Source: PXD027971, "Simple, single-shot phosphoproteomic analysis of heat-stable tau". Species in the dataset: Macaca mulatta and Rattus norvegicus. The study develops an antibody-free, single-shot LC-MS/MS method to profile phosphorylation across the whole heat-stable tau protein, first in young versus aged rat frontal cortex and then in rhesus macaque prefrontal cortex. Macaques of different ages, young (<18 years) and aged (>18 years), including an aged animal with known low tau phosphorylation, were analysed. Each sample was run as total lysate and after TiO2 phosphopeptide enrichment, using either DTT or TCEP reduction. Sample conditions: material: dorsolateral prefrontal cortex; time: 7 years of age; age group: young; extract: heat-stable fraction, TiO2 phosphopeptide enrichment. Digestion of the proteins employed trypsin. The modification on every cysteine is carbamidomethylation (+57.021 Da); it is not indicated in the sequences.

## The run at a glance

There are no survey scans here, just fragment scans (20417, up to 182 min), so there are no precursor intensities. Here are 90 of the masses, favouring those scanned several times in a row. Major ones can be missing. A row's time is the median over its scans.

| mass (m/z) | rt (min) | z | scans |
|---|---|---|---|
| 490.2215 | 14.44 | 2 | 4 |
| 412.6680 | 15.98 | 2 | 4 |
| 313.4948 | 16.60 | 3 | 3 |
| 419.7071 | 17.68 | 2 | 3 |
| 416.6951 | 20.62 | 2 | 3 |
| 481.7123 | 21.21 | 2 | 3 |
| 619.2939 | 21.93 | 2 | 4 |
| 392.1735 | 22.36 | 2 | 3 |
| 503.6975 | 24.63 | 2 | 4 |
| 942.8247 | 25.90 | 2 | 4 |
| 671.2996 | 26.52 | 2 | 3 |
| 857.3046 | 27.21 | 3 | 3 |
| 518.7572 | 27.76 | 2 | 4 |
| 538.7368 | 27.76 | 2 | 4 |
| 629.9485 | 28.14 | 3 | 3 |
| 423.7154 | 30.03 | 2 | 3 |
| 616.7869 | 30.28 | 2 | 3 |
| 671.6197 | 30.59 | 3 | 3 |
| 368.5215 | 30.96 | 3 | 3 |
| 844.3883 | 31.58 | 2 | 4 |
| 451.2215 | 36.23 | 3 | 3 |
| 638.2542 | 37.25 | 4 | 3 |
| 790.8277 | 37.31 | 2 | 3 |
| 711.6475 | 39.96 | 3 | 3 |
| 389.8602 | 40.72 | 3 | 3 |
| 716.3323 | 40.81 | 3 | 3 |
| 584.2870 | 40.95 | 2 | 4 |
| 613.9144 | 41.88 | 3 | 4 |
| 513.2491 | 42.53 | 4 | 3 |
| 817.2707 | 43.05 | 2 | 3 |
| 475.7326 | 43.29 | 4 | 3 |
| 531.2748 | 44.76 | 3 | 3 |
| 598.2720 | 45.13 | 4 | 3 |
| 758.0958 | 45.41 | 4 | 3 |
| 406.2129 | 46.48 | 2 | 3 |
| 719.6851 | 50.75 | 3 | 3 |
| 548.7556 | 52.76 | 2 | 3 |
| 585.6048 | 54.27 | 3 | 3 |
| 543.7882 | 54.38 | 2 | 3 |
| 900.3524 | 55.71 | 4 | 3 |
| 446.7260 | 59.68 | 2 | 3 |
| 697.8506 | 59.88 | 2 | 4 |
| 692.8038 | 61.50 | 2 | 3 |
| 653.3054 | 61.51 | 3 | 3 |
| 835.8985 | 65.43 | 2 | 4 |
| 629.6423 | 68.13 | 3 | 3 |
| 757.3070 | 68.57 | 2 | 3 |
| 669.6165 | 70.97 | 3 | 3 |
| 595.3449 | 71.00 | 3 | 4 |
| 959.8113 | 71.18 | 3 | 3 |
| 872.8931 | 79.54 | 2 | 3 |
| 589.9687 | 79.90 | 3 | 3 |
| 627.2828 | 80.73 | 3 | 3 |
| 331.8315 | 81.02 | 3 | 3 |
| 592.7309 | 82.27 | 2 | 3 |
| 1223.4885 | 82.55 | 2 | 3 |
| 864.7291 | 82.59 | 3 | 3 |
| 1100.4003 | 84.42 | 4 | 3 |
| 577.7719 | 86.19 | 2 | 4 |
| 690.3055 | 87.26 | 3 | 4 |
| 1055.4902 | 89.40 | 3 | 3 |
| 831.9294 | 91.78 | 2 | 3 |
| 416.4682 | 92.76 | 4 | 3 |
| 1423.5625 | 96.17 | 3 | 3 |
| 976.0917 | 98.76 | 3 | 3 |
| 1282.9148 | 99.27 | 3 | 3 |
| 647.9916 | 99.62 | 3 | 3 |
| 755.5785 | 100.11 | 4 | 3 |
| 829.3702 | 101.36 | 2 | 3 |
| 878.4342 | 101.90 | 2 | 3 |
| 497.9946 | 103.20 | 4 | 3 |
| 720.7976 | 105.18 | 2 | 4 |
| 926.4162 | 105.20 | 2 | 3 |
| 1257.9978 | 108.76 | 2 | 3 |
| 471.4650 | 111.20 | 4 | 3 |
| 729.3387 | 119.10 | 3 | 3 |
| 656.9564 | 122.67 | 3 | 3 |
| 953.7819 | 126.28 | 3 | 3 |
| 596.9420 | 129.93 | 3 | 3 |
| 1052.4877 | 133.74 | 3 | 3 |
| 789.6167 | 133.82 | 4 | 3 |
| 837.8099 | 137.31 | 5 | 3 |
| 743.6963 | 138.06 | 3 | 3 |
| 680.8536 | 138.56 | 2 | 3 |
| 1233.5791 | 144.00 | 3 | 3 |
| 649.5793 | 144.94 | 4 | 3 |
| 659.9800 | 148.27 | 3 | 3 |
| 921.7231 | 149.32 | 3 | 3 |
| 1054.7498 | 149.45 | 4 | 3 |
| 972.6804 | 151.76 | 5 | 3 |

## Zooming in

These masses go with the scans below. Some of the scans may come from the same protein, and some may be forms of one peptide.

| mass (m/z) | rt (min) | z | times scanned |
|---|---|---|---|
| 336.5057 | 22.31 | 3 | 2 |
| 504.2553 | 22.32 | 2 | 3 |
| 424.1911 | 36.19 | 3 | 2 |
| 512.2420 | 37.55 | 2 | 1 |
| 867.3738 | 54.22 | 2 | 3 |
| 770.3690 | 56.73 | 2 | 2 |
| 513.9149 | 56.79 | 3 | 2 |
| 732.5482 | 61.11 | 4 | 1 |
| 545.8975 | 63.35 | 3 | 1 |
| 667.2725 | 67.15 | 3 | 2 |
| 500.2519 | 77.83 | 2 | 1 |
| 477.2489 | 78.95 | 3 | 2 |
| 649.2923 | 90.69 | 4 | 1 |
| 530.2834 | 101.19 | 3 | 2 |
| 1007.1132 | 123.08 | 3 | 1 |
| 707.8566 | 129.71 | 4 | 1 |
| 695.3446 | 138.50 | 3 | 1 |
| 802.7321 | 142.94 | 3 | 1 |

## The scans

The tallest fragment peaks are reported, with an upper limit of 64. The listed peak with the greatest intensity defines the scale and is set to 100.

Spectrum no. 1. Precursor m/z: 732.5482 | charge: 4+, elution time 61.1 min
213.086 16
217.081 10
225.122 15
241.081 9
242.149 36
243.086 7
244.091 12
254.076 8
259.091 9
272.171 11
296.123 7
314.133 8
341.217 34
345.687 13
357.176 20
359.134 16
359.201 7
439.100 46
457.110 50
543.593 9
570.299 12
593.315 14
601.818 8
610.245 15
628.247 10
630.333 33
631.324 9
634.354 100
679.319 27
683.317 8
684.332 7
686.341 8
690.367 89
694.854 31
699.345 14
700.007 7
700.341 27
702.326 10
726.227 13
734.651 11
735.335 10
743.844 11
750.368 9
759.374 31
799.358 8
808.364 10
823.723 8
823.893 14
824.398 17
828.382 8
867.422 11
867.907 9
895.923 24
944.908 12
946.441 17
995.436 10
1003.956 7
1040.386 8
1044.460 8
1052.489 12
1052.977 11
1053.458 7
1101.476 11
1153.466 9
Match: LQDS(ph)SDPDTGSEEEGSSRLS(ph)PPHSPR
Estimated confidence: 30%
Competing matches: LQDSS(ph)DPDTGSEEEGSSRLS(ph)PPHSPR [25%]; LQDS(ph)SDPDTGSEEEGSS(ph)RLSPPHSPR [10%]; LQDSS(ph)DPDTGSEEEGSS(ph)RLSPPHSPR [10%]
The peaks do not settle the modification site.
From: Rho guanine nucleotide exchange factor 2 (ARHGEF2, F7BYT9), if the peptide is right
Fragment assignments, assuming the first: 213.086 [int. DP], 217.081 [int. DT], 225.122 [b2-17], 241.081 [int. EE-18], 242.149 [b2], 244.091 [int. QD], 259.091 [int. EE], 272.171 [y2], 296.123 [int. PDT-18], 314.133 [int. PDT], 345.687 [y6^2], 357.176 [b3], 359.201 [y3], 593.315 [y5], 601.818 [y11-98^2], 630.333 [y12-98^2], 679.319 [y12^2], 690.367 [y6], 694.854 [y13-98^2], 726.227 [b6], 734.651 [y20^3], 735.335 [y13-17^2], 743.844 [y13^2], 759.374 [y14-98^2], 799.358 [y14-18^2], 808.364 [y14^2], 823.893 [y15-98^2], 824.398 [y15-98^2 isotope], 895.923 [y17-98^2], 944.908 [y17^2], 946.441 [y18-98^2], 995.436 [y18^2], 1003.956 [y19-98^2], 1052.489 [y20-98^2], 1101.476 [y20^2]

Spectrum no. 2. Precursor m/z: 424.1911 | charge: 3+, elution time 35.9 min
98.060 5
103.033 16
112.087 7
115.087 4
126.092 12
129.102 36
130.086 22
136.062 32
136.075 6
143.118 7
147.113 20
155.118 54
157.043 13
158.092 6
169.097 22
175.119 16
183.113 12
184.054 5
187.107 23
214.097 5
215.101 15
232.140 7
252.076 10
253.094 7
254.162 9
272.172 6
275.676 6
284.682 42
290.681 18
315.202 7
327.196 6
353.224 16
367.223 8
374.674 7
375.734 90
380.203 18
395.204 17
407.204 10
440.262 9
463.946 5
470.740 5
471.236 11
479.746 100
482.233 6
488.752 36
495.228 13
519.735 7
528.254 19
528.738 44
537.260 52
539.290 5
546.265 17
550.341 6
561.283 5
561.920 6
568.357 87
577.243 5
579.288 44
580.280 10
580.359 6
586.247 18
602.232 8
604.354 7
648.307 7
Match: VDGPRS(ph)PSYGR
Estimated confidence: 99%
From: Serine/arginine-rich splicing factor 1 (Srsf1, A0A8I6GMR8, Rattus norvegicus)
Fragment assignments: 112.087 [R-17 immonium], 136.075 [Y immonium], 158.092 [y1-17], 175.119 [y1], 187.107 [a2], 215.101 [b2], 232.140 [y2], 395.204 [y3], 471.236 [b9-98^2], 479.746 [y9-98^2], 482.233 [y4], 519.735 [y9-18^2], 528.738 [y9^2], 537.260 [y10-98^2], 561.283 [y5-18], 577.243 [y10-18^2], 579.288 [y5], 586.247 [y10^2], 648.307 [y6-98]

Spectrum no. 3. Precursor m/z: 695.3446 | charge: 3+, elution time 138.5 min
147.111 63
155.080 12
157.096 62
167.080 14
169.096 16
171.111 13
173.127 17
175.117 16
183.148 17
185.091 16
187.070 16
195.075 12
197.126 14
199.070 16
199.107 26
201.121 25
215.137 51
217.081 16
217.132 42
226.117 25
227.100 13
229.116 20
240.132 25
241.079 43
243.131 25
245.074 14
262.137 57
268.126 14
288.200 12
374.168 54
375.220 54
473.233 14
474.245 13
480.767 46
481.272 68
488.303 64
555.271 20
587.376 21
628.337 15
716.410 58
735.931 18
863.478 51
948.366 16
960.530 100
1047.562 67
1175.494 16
Match: none found

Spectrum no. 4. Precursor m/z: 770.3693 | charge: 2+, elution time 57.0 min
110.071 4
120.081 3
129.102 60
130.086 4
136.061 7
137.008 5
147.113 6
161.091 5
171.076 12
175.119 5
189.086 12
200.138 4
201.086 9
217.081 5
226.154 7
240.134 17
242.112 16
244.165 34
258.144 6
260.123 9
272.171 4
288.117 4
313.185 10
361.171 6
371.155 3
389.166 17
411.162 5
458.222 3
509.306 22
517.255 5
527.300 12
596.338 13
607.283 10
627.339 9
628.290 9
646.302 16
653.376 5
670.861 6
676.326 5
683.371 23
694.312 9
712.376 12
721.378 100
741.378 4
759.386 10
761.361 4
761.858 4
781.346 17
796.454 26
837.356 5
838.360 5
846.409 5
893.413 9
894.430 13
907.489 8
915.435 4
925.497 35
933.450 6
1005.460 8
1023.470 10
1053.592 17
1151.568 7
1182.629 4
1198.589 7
Match: TSAEKELSSPVS(ph)PK
Estimated confidence: 99%
From: Microtubule associated protein 1A (EGK_17426, G7MX09)
Fragment assignments: 129.102 [y1-18], 130.086 [y1-17], 147.113 [y1], 161.091 [a2], 171.076 [b2-18], 189.086 [b2], 201.086 [int. AE], 226.154 [y2-18], 240.134 [int. EK-18], 242.112 [b3-18], 244.165 [y2], 258.144 [int. EK], 260.123 [b3], 288.117 [int. SAE], 313.185 [y3-98], 361.171 [a4], 371.155 [b4-18], 389.166 [b4], 411.162 [y3], 458.222 [b9-18^2], 509.306 [y5-98], 517.255 [b5], 527.300 [y10-98^2], 596.338 [y6-98], 607.283 [y5], 627.339 [y12-98^2], 628.290 [b6-18], 646.302 [b6], 670.861 [y13-98^2], 676.326 [y12^2], 683.371 [y7-98], 694.312 [y6], 721.378 [p-98^2], 741.378 [b7-18], 759.386 [b7], 761.361 [p-18^2], 761.858 [p-17^2], 781.346 [y7], 796.454 [y8-98], 846.409 [b8], 894.430 [y8], 915.435 [b9-18], 925.497 [y9-98], 933.450 [b9], 1005.460 [y9-18], 1023.470 [y9], 1053.592 [y10-98], 1151.568 [y10], 1182.629 [y11-98], 1198.589 [b12-98]

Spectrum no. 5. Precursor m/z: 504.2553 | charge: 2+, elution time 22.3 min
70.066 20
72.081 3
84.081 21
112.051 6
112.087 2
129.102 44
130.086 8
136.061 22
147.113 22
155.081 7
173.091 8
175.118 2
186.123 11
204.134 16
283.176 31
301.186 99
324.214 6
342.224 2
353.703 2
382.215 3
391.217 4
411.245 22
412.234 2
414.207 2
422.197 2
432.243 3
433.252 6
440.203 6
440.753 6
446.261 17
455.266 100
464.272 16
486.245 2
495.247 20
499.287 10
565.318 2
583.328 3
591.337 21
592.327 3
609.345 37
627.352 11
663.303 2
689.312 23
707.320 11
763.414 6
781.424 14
Match: GKRS(ph)PTPGK
Estimated confidence: 99%
From: Microtubule associated protein 1A (EGK_17426, G7MX09)
Fragment assignments: 70.066 [P immonium], 84.081 [K-17 immonium], 112.087 [R-17 immonium], 129.102 [y1-18], 130.086 [y1-17], 147.113 [y1], 155.081 [int. PG], 186.123 [b2], 204.134 [y2], 283.176 [y3-18], 301.186 [y3], 324.214 [b3-18], 342.224 [b3], 353.703 [b7-98^2], 382.215 [b8-98^2], 411.245 [b4-98], 422.197 [b8-18^2], 455.266 [p-98^2], 495.247 [p-18^2], 499.287 [y5], 609.345 [b6-98], 689.312 [b6-18], 707.320 [b6], 763.414 [b8-98]

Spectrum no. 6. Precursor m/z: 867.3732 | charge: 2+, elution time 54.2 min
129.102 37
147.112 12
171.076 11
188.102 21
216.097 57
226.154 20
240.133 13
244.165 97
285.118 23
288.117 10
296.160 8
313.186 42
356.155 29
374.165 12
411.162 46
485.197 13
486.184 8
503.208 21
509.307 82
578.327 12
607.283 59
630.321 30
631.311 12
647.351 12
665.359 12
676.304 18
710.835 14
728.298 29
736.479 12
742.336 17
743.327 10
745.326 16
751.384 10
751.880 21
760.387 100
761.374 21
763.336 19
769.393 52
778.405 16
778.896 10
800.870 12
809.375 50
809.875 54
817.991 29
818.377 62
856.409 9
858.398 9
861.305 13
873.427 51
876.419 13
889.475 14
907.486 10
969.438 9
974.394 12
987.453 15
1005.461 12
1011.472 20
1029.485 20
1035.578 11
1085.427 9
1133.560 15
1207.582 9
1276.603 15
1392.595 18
Relative to scan 4, the neutral mass is about 194.01 Da heavier. Recurring here: scan 4's y1, y2, y3 and y5.
Match: NTSAEKELSS(ph)PVS(ph)PK
Estimated confidence: 98%
From: Microtubule associated protein 1A (EGK_17426, G7MX09)
Fragment assignments: 129.102 [y1-18], 147.112 [y1], 188.102 [a2], 216.097 [b2], 226.154 [y2-18], 244.165 [y2], 285.118 [b3-18], 288.117 [int. SAE], 313.186 [y3-98], 356.155 [b4-18], 374.165 [b4], 411.162 [y3], 485.197 [b5-18], 486.184 [b5-17], 503.208 [b5], 509.307 [y5-98], 607.283 [y5], 676.304 [y6-98], 710.835 [y13-98^2], 742.336 [b7-18], 745.326 [b14-98^2], 763.336 [y7-98], 818.377 [p-98^2], 856.409 [b8-17], 861.305 [y7], 873.427 [b8], 876.419 [y8-98], 974.394 [y8], 1005.461 [y9-98], 1029.485 [b10-98], 1085.427 [y9-18], 1133.560 [y10-98], 1392.595 [b13-98]

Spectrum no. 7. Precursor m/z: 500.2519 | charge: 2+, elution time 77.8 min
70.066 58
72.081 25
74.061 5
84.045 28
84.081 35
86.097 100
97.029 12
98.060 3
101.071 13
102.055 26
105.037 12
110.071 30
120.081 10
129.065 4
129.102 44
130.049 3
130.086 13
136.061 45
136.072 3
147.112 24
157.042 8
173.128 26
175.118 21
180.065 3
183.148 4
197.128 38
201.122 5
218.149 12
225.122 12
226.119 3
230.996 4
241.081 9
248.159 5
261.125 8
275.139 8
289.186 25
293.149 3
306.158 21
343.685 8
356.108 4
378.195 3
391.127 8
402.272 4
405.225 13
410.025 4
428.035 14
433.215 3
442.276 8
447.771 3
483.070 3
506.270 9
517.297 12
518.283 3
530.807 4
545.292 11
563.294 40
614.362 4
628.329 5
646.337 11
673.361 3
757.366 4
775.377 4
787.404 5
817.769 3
Match: (pyro)-QLEEDIAAK
Estimated confidence: 99%
From: Tropomyosin alpha-1 chain (EGK_17565, G7MXS0)
Fragment assignments: 84.045 [a1], 84.081 [K-17 immonium], 86.097 [L/I immonium], 101.071 [Q immonium], 102.055 [E immonium], 129.102 [y1-18], 130.086 [y1-17], 147.112 [y1], 197.128 [a2], 201.122 [y2-17], 218.149 [y2], 225.122 [b2], 289.186 [y3], 402.272 [y4], 517.297 [y5], 628.329 [y6-18], 646.337 [y6], 757.366 [y7-18], 775.377 [y7]

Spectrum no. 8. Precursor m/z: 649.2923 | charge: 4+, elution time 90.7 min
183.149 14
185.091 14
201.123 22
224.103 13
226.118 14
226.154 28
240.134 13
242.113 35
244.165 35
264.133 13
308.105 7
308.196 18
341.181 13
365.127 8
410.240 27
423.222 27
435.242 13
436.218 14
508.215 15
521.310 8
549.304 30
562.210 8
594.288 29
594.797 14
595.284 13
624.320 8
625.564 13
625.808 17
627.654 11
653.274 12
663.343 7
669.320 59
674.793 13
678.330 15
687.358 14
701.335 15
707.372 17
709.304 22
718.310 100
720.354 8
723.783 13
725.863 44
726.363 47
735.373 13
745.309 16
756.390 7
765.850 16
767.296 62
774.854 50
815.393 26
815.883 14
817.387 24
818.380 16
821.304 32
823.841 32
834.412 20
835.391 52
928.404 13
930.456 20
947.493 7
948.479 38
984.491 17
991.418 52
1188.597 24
Match: GPSPPLNGNILSCS(ph)PDRRSPS(ph)PK isolated at M+1
Estimated confidence: 45%
Competing matches: GPSPPLNGN(deam)ILSCS(ph)PDRRSPS(ph)PK [30%]; GPSPPLNGNILSCSPDRRS(ph)PS(ph)PK isolated at M+1 [20%]
From: Microtubule associated protein 1A (EGK_17426, G7MX09)
Fragment assignments, assuming the first: 224.103 [b3-18], 226.154 [y2-18], 242.113 [b3], 244.165 [y2], 308.196 [int. PPL], 410.240 [y4-98], 436.218 [b5], 508.215 [y4], 521.310 [a6], 549.304 [b6], 663.343 [b7], 674.793 [y11-98^2], 718.310 [y12-98^2], 723.783 [y11^2], 767.296 [y12^2], 774.854 [y13-98^2], 817.387 [b9-17], 823.841 [y13^2], 834.412 [b9], 928.404 [y15-18^2], 930.456 [b10-17], 947.493 [b10]

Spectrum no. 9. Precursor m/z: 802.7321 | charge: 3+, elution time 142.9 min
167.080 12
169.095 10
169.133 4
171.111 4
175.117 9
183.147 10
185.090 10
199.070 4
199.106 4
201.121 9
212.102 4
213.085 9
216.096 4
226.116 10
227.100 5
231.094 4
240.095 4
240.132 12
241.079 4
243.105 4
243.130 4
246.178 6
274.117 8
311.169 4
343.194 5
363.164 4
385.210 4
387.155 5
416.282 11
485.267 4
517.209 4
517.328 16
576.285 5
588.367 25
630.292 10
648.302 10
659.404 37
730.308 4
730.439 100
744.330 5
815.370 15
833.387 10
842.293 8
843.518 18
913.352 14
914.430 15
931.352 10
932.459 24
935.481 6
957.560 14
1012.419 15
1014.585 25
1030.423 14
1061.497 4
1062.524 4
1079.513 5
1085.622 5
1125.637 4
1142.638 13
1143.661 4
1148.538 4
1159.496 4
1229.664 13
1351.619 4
Match: EQAS(ph)HLGGAVFSGAGNIAAATGLVK
Estimated confidence: 99%
From: Beta-synuclein (EGK_17180, A0A8J8Y699)
Fragment assignments: 171.111 [int. LG], 216.096 [int. SGA], 240.095 [b2-18], 241.079 [b2-17], 243.105 [int. AGN], 246.178 [y2], 343.194 [int. ATGL], 363.164 [int. FSGA], 416.282 [y4], 517.328 [y5], 588.367 [y6], 648.302 [b6-98], 659.404 [y7], 730.439 [y8], 833.387 [b9-98], 843.518 [y9], 913.352 [b9-18], 931.352 [b9], 932.459 [b10-98], 957.560 [y10], 1012.419 [b10-18], 1014.585 [y11], 1030.423 [b10], 1079.513 [b11-98], 1085.622 [y12], 1142.638 [y13], 1159.496 [b11-18], 1229.664 [y14], 1351.619 [b15-98]

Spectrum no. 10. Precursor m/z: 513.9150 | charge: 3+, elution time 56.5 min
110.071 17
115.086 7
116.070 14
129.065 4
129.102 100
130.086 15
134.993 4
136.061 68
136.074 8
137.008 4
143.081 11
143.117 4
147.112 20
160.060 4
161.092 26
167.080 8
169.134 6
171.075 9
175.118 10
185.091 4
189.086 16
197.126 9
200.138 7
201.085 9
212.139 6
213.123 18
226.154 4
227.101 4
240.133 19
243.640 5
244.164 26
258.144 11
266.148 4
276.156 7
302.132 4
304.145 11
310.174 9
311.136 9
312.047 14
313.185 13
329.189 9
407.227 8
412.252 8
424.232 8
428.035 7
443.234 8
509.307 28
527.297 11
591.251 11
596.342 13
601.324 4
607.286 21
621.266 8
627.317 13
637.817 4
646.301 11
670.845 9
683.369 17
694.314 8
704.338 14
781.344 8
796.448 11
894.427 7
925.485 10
The same neutral mass as scan 4, in a different charge state and at about the same time. Shared peaks include scan 4's b2, b6, y1, y2, y5, y6, y7 and y8.
Match: TSAEKELSSPVS(ph)PK
Estimated confidence: 99%
From: Microtubule associated protein 1A (EGK_17426, G7MX09)
Fragment assignments: 129.102 [y1-18], 130.086 [y1-17], 147.112 [y1], 161.092 [a2], 171.075 [b2-18], 189.086 [b2], 226.154 [y2-18], 244.164 [y2], 304.145 [y5^2], 313.185 [y3-98], 412.252 [y4-98], 509.307 [y5-98], 527.297 [y10-98^2], 596.342 [y6-98], 607.286 [y5], 646.301 [b6], 683.369 [y7-98], 694.314 [y6], 781.344 [y7], 796.448 [y8-98], 894.427 [y8]

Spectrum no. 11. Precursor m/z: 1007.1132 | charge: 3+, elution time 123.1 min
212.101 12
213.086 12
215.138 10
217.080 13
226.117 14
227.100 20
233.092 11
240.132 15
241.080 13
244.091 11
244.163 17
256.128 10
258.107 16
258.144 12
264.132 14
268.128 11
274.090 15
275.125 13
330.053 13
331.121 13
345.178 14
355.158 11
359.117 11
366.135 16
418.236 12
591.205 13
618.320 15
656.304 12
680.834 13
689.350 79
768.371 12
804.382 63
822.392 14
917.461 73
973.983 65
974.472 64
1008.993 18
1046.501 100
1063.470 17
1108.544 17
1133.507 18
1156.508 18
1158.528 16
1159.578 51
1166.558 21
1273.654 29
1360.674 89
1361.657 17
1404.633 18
Match: MTNNEDSLS(ph)PTSSTLSNLELDAAEKDR isolated at M+1
Estimated confidence: 90%
From: Myocardin related transcription factor B (MRTFB, F7H4J7)
Fragment assignments: 215.138 [int. TL], 233.092 [b2], 240.132 [int. EK-18], 244.091 [int. NE], 258.107 [int. DAA], 258.144 [int. EK], 345.178 [y6^2], 359.117 [int. NED], 418.236 [y3], 618.320 [y5], 680.834 [y12^2], 689.350 [y6], 804.382 [y7], 822.392 [y15-18^2], 917.461 [y8], 973.983 [y18^2], 1046.501 [y9], 1108.544 [y21-98^2], 1159.578 [y10], 1273.654 [y11], 1360.674 [y12]

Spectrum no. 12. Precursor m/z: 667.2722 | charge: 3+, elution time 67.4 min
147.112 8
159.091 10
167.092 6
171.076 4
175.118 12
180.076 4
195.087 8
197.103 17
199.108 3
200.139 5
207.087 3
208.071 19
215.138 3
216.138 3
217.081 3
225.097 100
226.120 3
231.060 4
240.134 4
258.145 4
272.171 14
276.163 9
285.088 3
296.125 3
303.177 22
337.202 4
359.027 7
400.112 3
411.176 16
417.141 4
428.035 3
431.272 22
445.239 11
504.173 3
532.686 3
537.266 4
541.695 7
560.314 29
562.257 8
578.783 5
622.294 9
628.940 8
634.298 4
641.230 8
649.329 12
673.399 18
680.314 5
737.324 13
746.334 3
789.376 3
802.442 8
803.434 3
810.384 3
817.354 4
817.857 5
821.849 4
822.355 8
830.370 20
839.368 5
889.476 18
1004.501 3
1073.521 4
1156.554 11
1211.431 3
Match: SHWDDSTS(ph)DSELEKGAR
Estimated confidence: 90%
Competing matches: SHWDDS(ph)TSDSELEKGAR [5%]
The peaks do not settle the modification site.
From: Microtubule associated protein 1A (EGK_17426, G7MX09)
Fragment assignments, assuming the first: 159.091 [W immonium], 175.118 [y1], 197.103 [a2], 207.087 [b2-18], 216.138 [y4^2], 217.081 [int. SE], 225.097 [b2], 231.060 [int. DD], 240.134 [int. EK-18], 258.145 [int. EK], 303.177 [y3], 337.202 [y6^2], 411.176 [b3], 417.141 [int. WDD], 431.272 [y4], 445.239 [y8^2], 504.173 [int. WDDS], 537.266 [y10-98^2], 560.314 [y5], 641.230 [b5], 673.399 [y6], 746.334 [y14-98^2], 802.442 [y7], 839.368 [y15-98^2], 889.476 [y8], 1004.501 [y9], 1073.521 [y10-98]

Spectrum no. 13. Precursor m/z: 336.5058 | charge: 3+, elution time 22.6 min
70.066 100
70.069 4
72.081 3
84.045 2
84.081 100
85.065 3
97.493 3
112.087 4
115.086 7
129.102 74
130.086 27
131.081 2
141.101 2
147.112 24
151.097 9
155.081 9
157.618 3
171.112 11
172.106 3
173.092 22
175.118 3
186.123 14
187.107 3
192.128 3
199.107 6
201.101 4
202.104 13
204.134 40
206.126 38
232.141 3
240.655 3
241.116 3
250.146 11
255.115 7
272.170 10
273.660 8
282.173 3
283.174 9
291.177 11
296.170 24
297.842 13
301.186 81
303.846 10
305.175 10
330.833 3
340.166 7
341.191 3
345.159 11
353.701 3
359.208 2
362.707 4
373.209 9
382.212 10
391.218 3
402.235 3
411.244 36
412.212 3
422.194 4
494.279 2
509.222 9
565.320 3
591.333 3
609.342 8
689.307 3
The same neutral mass as scan 5, at another charge and at about the same time. Recurring here: that scan's b2, y1, y2 and y3.
Match: GKRS(ph)PTPGK
Estimated confidence: 99%
From: Microtubule associated protein 1A (EGK_17426, G7MX09)
Fragment assignments: 70.066 [P immonium], 84.081 [K-17 immonium], 112.087 [R-17 immonium], 129.102 [y1-18], 130.086 [y1-17], 147.112 [y1], 151.097 [y3^2], 155.081 [int. PG], 171.112 [int. PT-28], 186.123 [b2], 187.107 [y2-17], 199.107 [int. PT], 204.134 [y2], 206.126 [b4-98^2], 250.146 [y5^2], 255.115 [b4^2], 283.174 [y3-18], 301.186 [y3], 303.846 [p-98^3], 305.175 [b6-98^2], 330.833 [p-17^3], 345.159 [b6-18^2], 353.701 [b7-98^2], 362.707 [y7-98^2], 382.212 [b8-98^2], 402.235 [y4], 411.244 [b4-98], 422.194 [b8-18^2], 509.222 [b4], 609.342 [b6-98], 689.307 [b6-18]

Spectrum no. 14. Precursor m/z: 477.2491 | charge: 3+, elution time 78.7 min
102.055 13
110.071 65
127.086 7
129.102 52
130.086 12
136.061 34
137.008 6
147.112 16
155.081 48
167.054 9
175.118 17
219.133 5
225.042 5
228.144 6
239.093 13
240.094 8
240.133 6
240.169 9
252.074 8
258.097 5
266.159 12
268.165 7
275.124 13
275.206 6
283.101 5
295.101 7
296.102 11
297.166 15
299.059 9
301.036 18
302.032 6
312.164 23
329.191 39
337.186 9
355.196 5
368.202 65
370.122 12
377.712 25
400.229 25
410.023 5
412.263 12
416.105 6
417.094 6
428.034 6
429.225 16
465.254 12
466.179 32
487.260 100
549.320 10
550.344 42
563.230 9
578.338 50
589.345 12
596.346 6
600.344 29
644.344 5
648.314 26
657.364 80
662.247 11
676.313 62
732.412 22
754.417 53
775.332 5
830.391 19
Match: RAS(ph)APLPGLSAPGR
Estimated confidence: 99%
From: Heat shock protein beta-6 (HSPB6, F6PQ65)
Fragment assignments: 127.086 [int. PG-28], 155.081 [int. PG], 175.118 [y1], 228.144 [b2], 268.165 [int. LPG], 297.166 [b3-98], 312.164 [y3-17], 329.191 [y3], 355.196 [int. PGLS], 368.202 [b4-98], 377.712 [y8^2], 400.229 [y4], 465.254 [b5-98], 466.179 [b4], 487.260 [y5], 563.230 [b5], 578.338 [b6-98], 600.344 [y6], 657.364 [y7], 676.313 [b6], 732.412 [b8-98], 754.417 [y8], 830.391 [b8]

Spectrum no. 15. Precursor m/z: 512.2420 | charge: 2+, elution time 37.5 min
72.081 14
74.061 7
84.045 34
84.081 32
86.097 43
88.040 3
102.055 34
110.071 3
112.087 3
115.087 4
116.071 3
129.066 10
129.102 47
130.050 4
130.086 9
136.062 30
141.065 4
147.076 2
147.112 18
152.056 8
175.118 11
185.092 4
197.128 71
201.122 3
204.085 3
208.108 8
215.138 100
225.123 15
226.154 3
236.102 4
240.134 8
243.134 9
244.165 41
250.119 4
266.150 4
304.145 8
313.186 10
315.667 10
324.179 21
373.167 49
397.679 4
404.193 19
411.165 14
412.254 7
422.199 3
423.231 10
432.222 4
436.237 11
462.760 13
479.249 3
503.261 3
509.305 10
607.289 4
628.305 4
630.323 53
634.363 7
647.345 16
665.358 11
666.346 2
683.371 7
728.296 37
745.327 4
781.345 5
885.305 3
Compared with scan 10, the neutral mass is about 516.25 Da lighter. Recurring here: scan 10's y1, y2, y5, y5^2 and y7.
Match: ELSSPVS(ph)PK
Estimated confidence: 99%
From: Microtubule associated protein 1A (EGK_17426, G7MX09)
Fragment assignments: 72.081 [V immonium], 84.045 [E-18 immonium], 84.081 [K-17 immonium], 86.097 [L/I immonium], 102.055 [a1], 129.102 [y1-18], 130.086 [y1-17], 147.112 [y1], 215.138 [a2], 225.123 [b2-18], 226.154 [y2-18], 243.134 [b2], 244.165 [y2], 304.145 [y5^2], 313.186 [y3-98], 411.165 [y3], 412.254 [y4-98], 509.305 [y5-98], 607.289 [y5], 683.371 [y7-98], 781.345 [y7]

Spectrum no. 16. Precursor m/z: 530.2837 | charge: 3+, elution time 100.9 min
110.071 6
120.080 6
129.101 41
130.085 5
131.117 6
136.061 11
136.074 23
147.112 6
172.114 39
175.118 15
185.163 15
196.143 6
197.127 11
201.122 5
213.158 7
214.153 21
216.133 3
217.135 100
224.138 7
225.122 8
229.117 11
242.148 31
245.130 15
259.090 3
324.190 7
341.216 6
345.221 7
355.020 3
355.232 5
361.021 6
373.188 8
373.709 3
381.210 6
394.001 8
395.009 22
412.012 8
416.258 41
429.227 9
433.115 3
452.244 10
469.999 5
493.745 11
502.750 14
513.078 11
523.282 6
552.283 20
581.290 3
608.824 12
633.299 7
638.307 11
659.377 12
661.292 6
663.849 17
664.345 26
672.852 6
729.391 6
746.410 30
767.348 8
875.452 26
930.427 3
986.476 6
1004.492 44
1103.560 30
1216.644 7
Match: MLQLVEESKDAGIR
Estimated confidence: 99%
From: Synaptosomal-associated protein 25 (SNAP25, P60877)
Fragment assignments: 175.118 [y1], 185.163 [int. LV-28], 201.122 [int. VE-28], 213.158 [int. LV], 214.153 [int. LQ-28], 216.133 [int. SK], 217.135 [a2], 229.117 [int. VE], 242.148 [int. LQ], 245.130 [b2], 259.090 [int. EE], 341.216 [int. QLV], 345.221 [y3], 355.232 [int. LQL], 373.188 [b3], 373.709 [y7^2], 416.258 [y4], 429.227 [y8-18^2], 493.745 [y9-18^2], 502.750 [y9^2], 552.283 [y10^2], 608.824 [y11^2], 659.377 [y6], 663.849 [y12-18^2], 664.345 [y12-17^2], 672.852 [y12^2], 729.391 [y13^2], 746.410 [y7], 875.452 [y8], 986.476 [y9-18], 1004.492 [y9], 1103.560 [y10], 1216.644 [y11]

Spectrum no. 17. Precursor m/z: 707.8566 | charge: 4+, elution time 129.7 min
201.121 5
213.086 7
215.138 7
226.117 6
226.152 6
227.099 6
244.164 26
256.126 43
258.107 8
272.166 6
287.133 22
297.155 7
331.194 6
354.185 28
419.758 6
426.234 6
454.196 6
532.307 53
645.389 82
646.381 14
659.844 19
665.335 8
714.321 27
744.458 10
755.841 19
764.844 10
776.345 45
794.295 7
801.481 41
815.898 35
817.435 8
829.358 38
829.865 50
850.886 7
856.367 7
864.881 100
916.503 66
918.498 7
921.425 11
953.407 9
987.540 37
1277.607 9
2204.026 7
Match: RQS(ph)PARPPGPSTDTEALADGVLSQAVK
Estimated confidence: 85%
From: G-patch domain and KOW motifs-containing protein (GPKOW, A0A5F7ZAI7)
Fragment assignments: 201.121 [int. LS], 287.133 [int. SQA], 354.185 [b3-98], 532.307 [y5], 645.389 [y6], 665.335 [b13-98^2], 714.321 [b13^2], 744.458 [y7], 755.841 [b14-18^2], 764.844 [b14^2], 776.345 [b6], 801.481 [y8], 815.898 [b16-98^2], 829.358 [b15^2], 829.865 [b15^2 isotope], 864.881 [b16^2], 916.503 [y9], 921.425 [b17^2], 987.540 [y10]

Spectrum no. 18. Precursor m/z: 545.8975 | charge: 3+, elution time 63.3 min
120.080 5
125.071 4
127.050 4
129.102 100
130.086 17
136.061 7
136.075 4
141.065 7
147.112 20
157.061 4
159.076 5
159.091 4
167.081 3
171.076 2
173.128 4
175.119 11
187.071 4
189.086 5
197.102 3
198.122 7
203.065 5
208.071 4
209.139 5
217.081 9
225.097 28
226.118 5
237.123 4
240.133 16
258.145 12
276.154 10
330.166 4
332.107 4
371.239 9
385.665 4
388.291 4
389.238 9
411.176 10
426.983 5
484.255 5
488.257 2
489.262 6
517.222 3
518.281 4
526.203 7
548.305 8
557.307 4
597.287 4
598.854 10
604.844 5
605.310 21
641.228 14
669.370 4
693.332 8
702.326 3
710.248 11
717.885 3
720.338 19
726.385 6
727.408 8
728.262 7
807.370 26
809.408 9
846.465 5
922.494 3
Relative to scan 12, the neutral mass is about 364.12 Da lighter. Shared peaks include scan 12's b2, b3 and b5.
Match: SHWDDSTSDSELEK
Estimated confidence: 99%
From: Microtubule associated protein 1A (EGK_17426, G7MX09)
Fragment assignments: 129.102 [y1-18], 130.086 [y1-17], 147.112 [y1], 159.091 [W immonium], 197.102 [a2], 225.097 [b2], 258.145 [y2-18], 276.154 [y2], 330.166 [int. SEL], 332.107 [int. DSE], 389.238 [y3], 411.176 [b3], 518.281 [y4], 526.203 [b4], 605.310 [y5], 641.228 [b5], 702.326 [y6-18], 710.248 [b6-18], 720.338 [y6], 728.262 [b6], 807.370 [y7]

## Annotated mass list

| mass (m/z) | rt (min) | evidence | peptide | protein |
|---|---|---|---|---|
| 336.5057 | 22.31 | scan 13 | GKRS(ph)PTPGK | Microtubule associated protein 1A (G7MX09) |
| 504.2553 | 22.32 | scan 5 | GKRS(ph)PTPGK | Microtubule associated protein 1A (G7MX09) |
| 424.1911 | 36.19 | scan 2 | VDGPRS(ph)PSYGR | Srsf1 |
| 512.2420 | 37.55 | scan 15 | ELSSPVS(ph)PK | Microtubule associated protein 1A (G7MX09) |
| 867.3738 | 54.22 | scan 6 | NTSAEKELSS(ph)PVS(ph)PK | Microtubule associated protein 1A (G7MX09) |
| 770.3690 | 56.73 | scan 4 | TSAEKELSSPVS(ph)PK | Microtubule associated protein 1A (G7MX09) |
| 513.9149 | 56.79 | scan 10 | TSAEKELSSPVS(ph)PK | Microtubule associated protein 1A (G7MX09) |
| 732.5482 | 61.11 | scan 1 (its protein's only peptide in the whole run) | LQDS(ph)SDPDTGSEEEGSSRLS(ph)PPHSPR (only a guess) | ARHGEF2, if the peptide is right (rests on one peptide) |
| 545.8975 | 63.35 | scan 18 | SHWDDSTSDSELEK | Microtubule associated protein 1A (G7MX09) |
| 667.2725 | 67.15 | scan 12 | SHWDDSTS(ph)DSELEKGAR (site uncertain) | Microtubule associated protein 1A (G7MX09) |
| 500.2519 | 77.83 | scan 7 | (pyro)-QLEEDIAAK | Tropomyosin alpha-1 chain (G7MXS0) |
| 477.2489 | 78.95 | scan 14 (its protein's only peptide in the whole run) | RAS(ph)APLPGLSAPGR | HSPB6 (rests on one peptide) |
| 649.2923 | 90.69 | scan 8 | GPSPPLNGNILSCS(ph)PDRRSPS(ph)PK isolated at M+1 (modification uncertain) | Microtubule associated protein 1A (G7MX09) |
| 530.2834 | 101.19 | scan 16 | MLQLVEESKDAGIR | SNAP25 |
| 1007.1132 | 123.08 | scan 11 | MTNNEDSLS(ph)PTSSTLSNLELDAAEKDR isolated at M+1 | MRTFB |
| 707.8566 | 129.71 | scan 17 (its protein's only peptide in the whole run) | RQS(ph)PARPPGPSTDTEALADGVLSQAVK | GPKOW (rests on one peptide) |
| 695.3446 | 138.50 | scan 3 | unassigned | - |
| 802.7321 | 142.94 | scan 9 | EQAS(ph)HLGGAVFSGAGNIAAATGLVK | Beta-synuclein (A0A8J8Y699) |

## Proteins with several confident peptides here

- Scans 4, 5, 6, 8, 10, 12, 13, 15 and 18: 7 peptides of Microtubule associated protein 1A (EGK_17426, G7MX09). These scans cover residues 2291-2305, 2353-2375, 2380-2396 and 2815-2823 of its 2992 residues.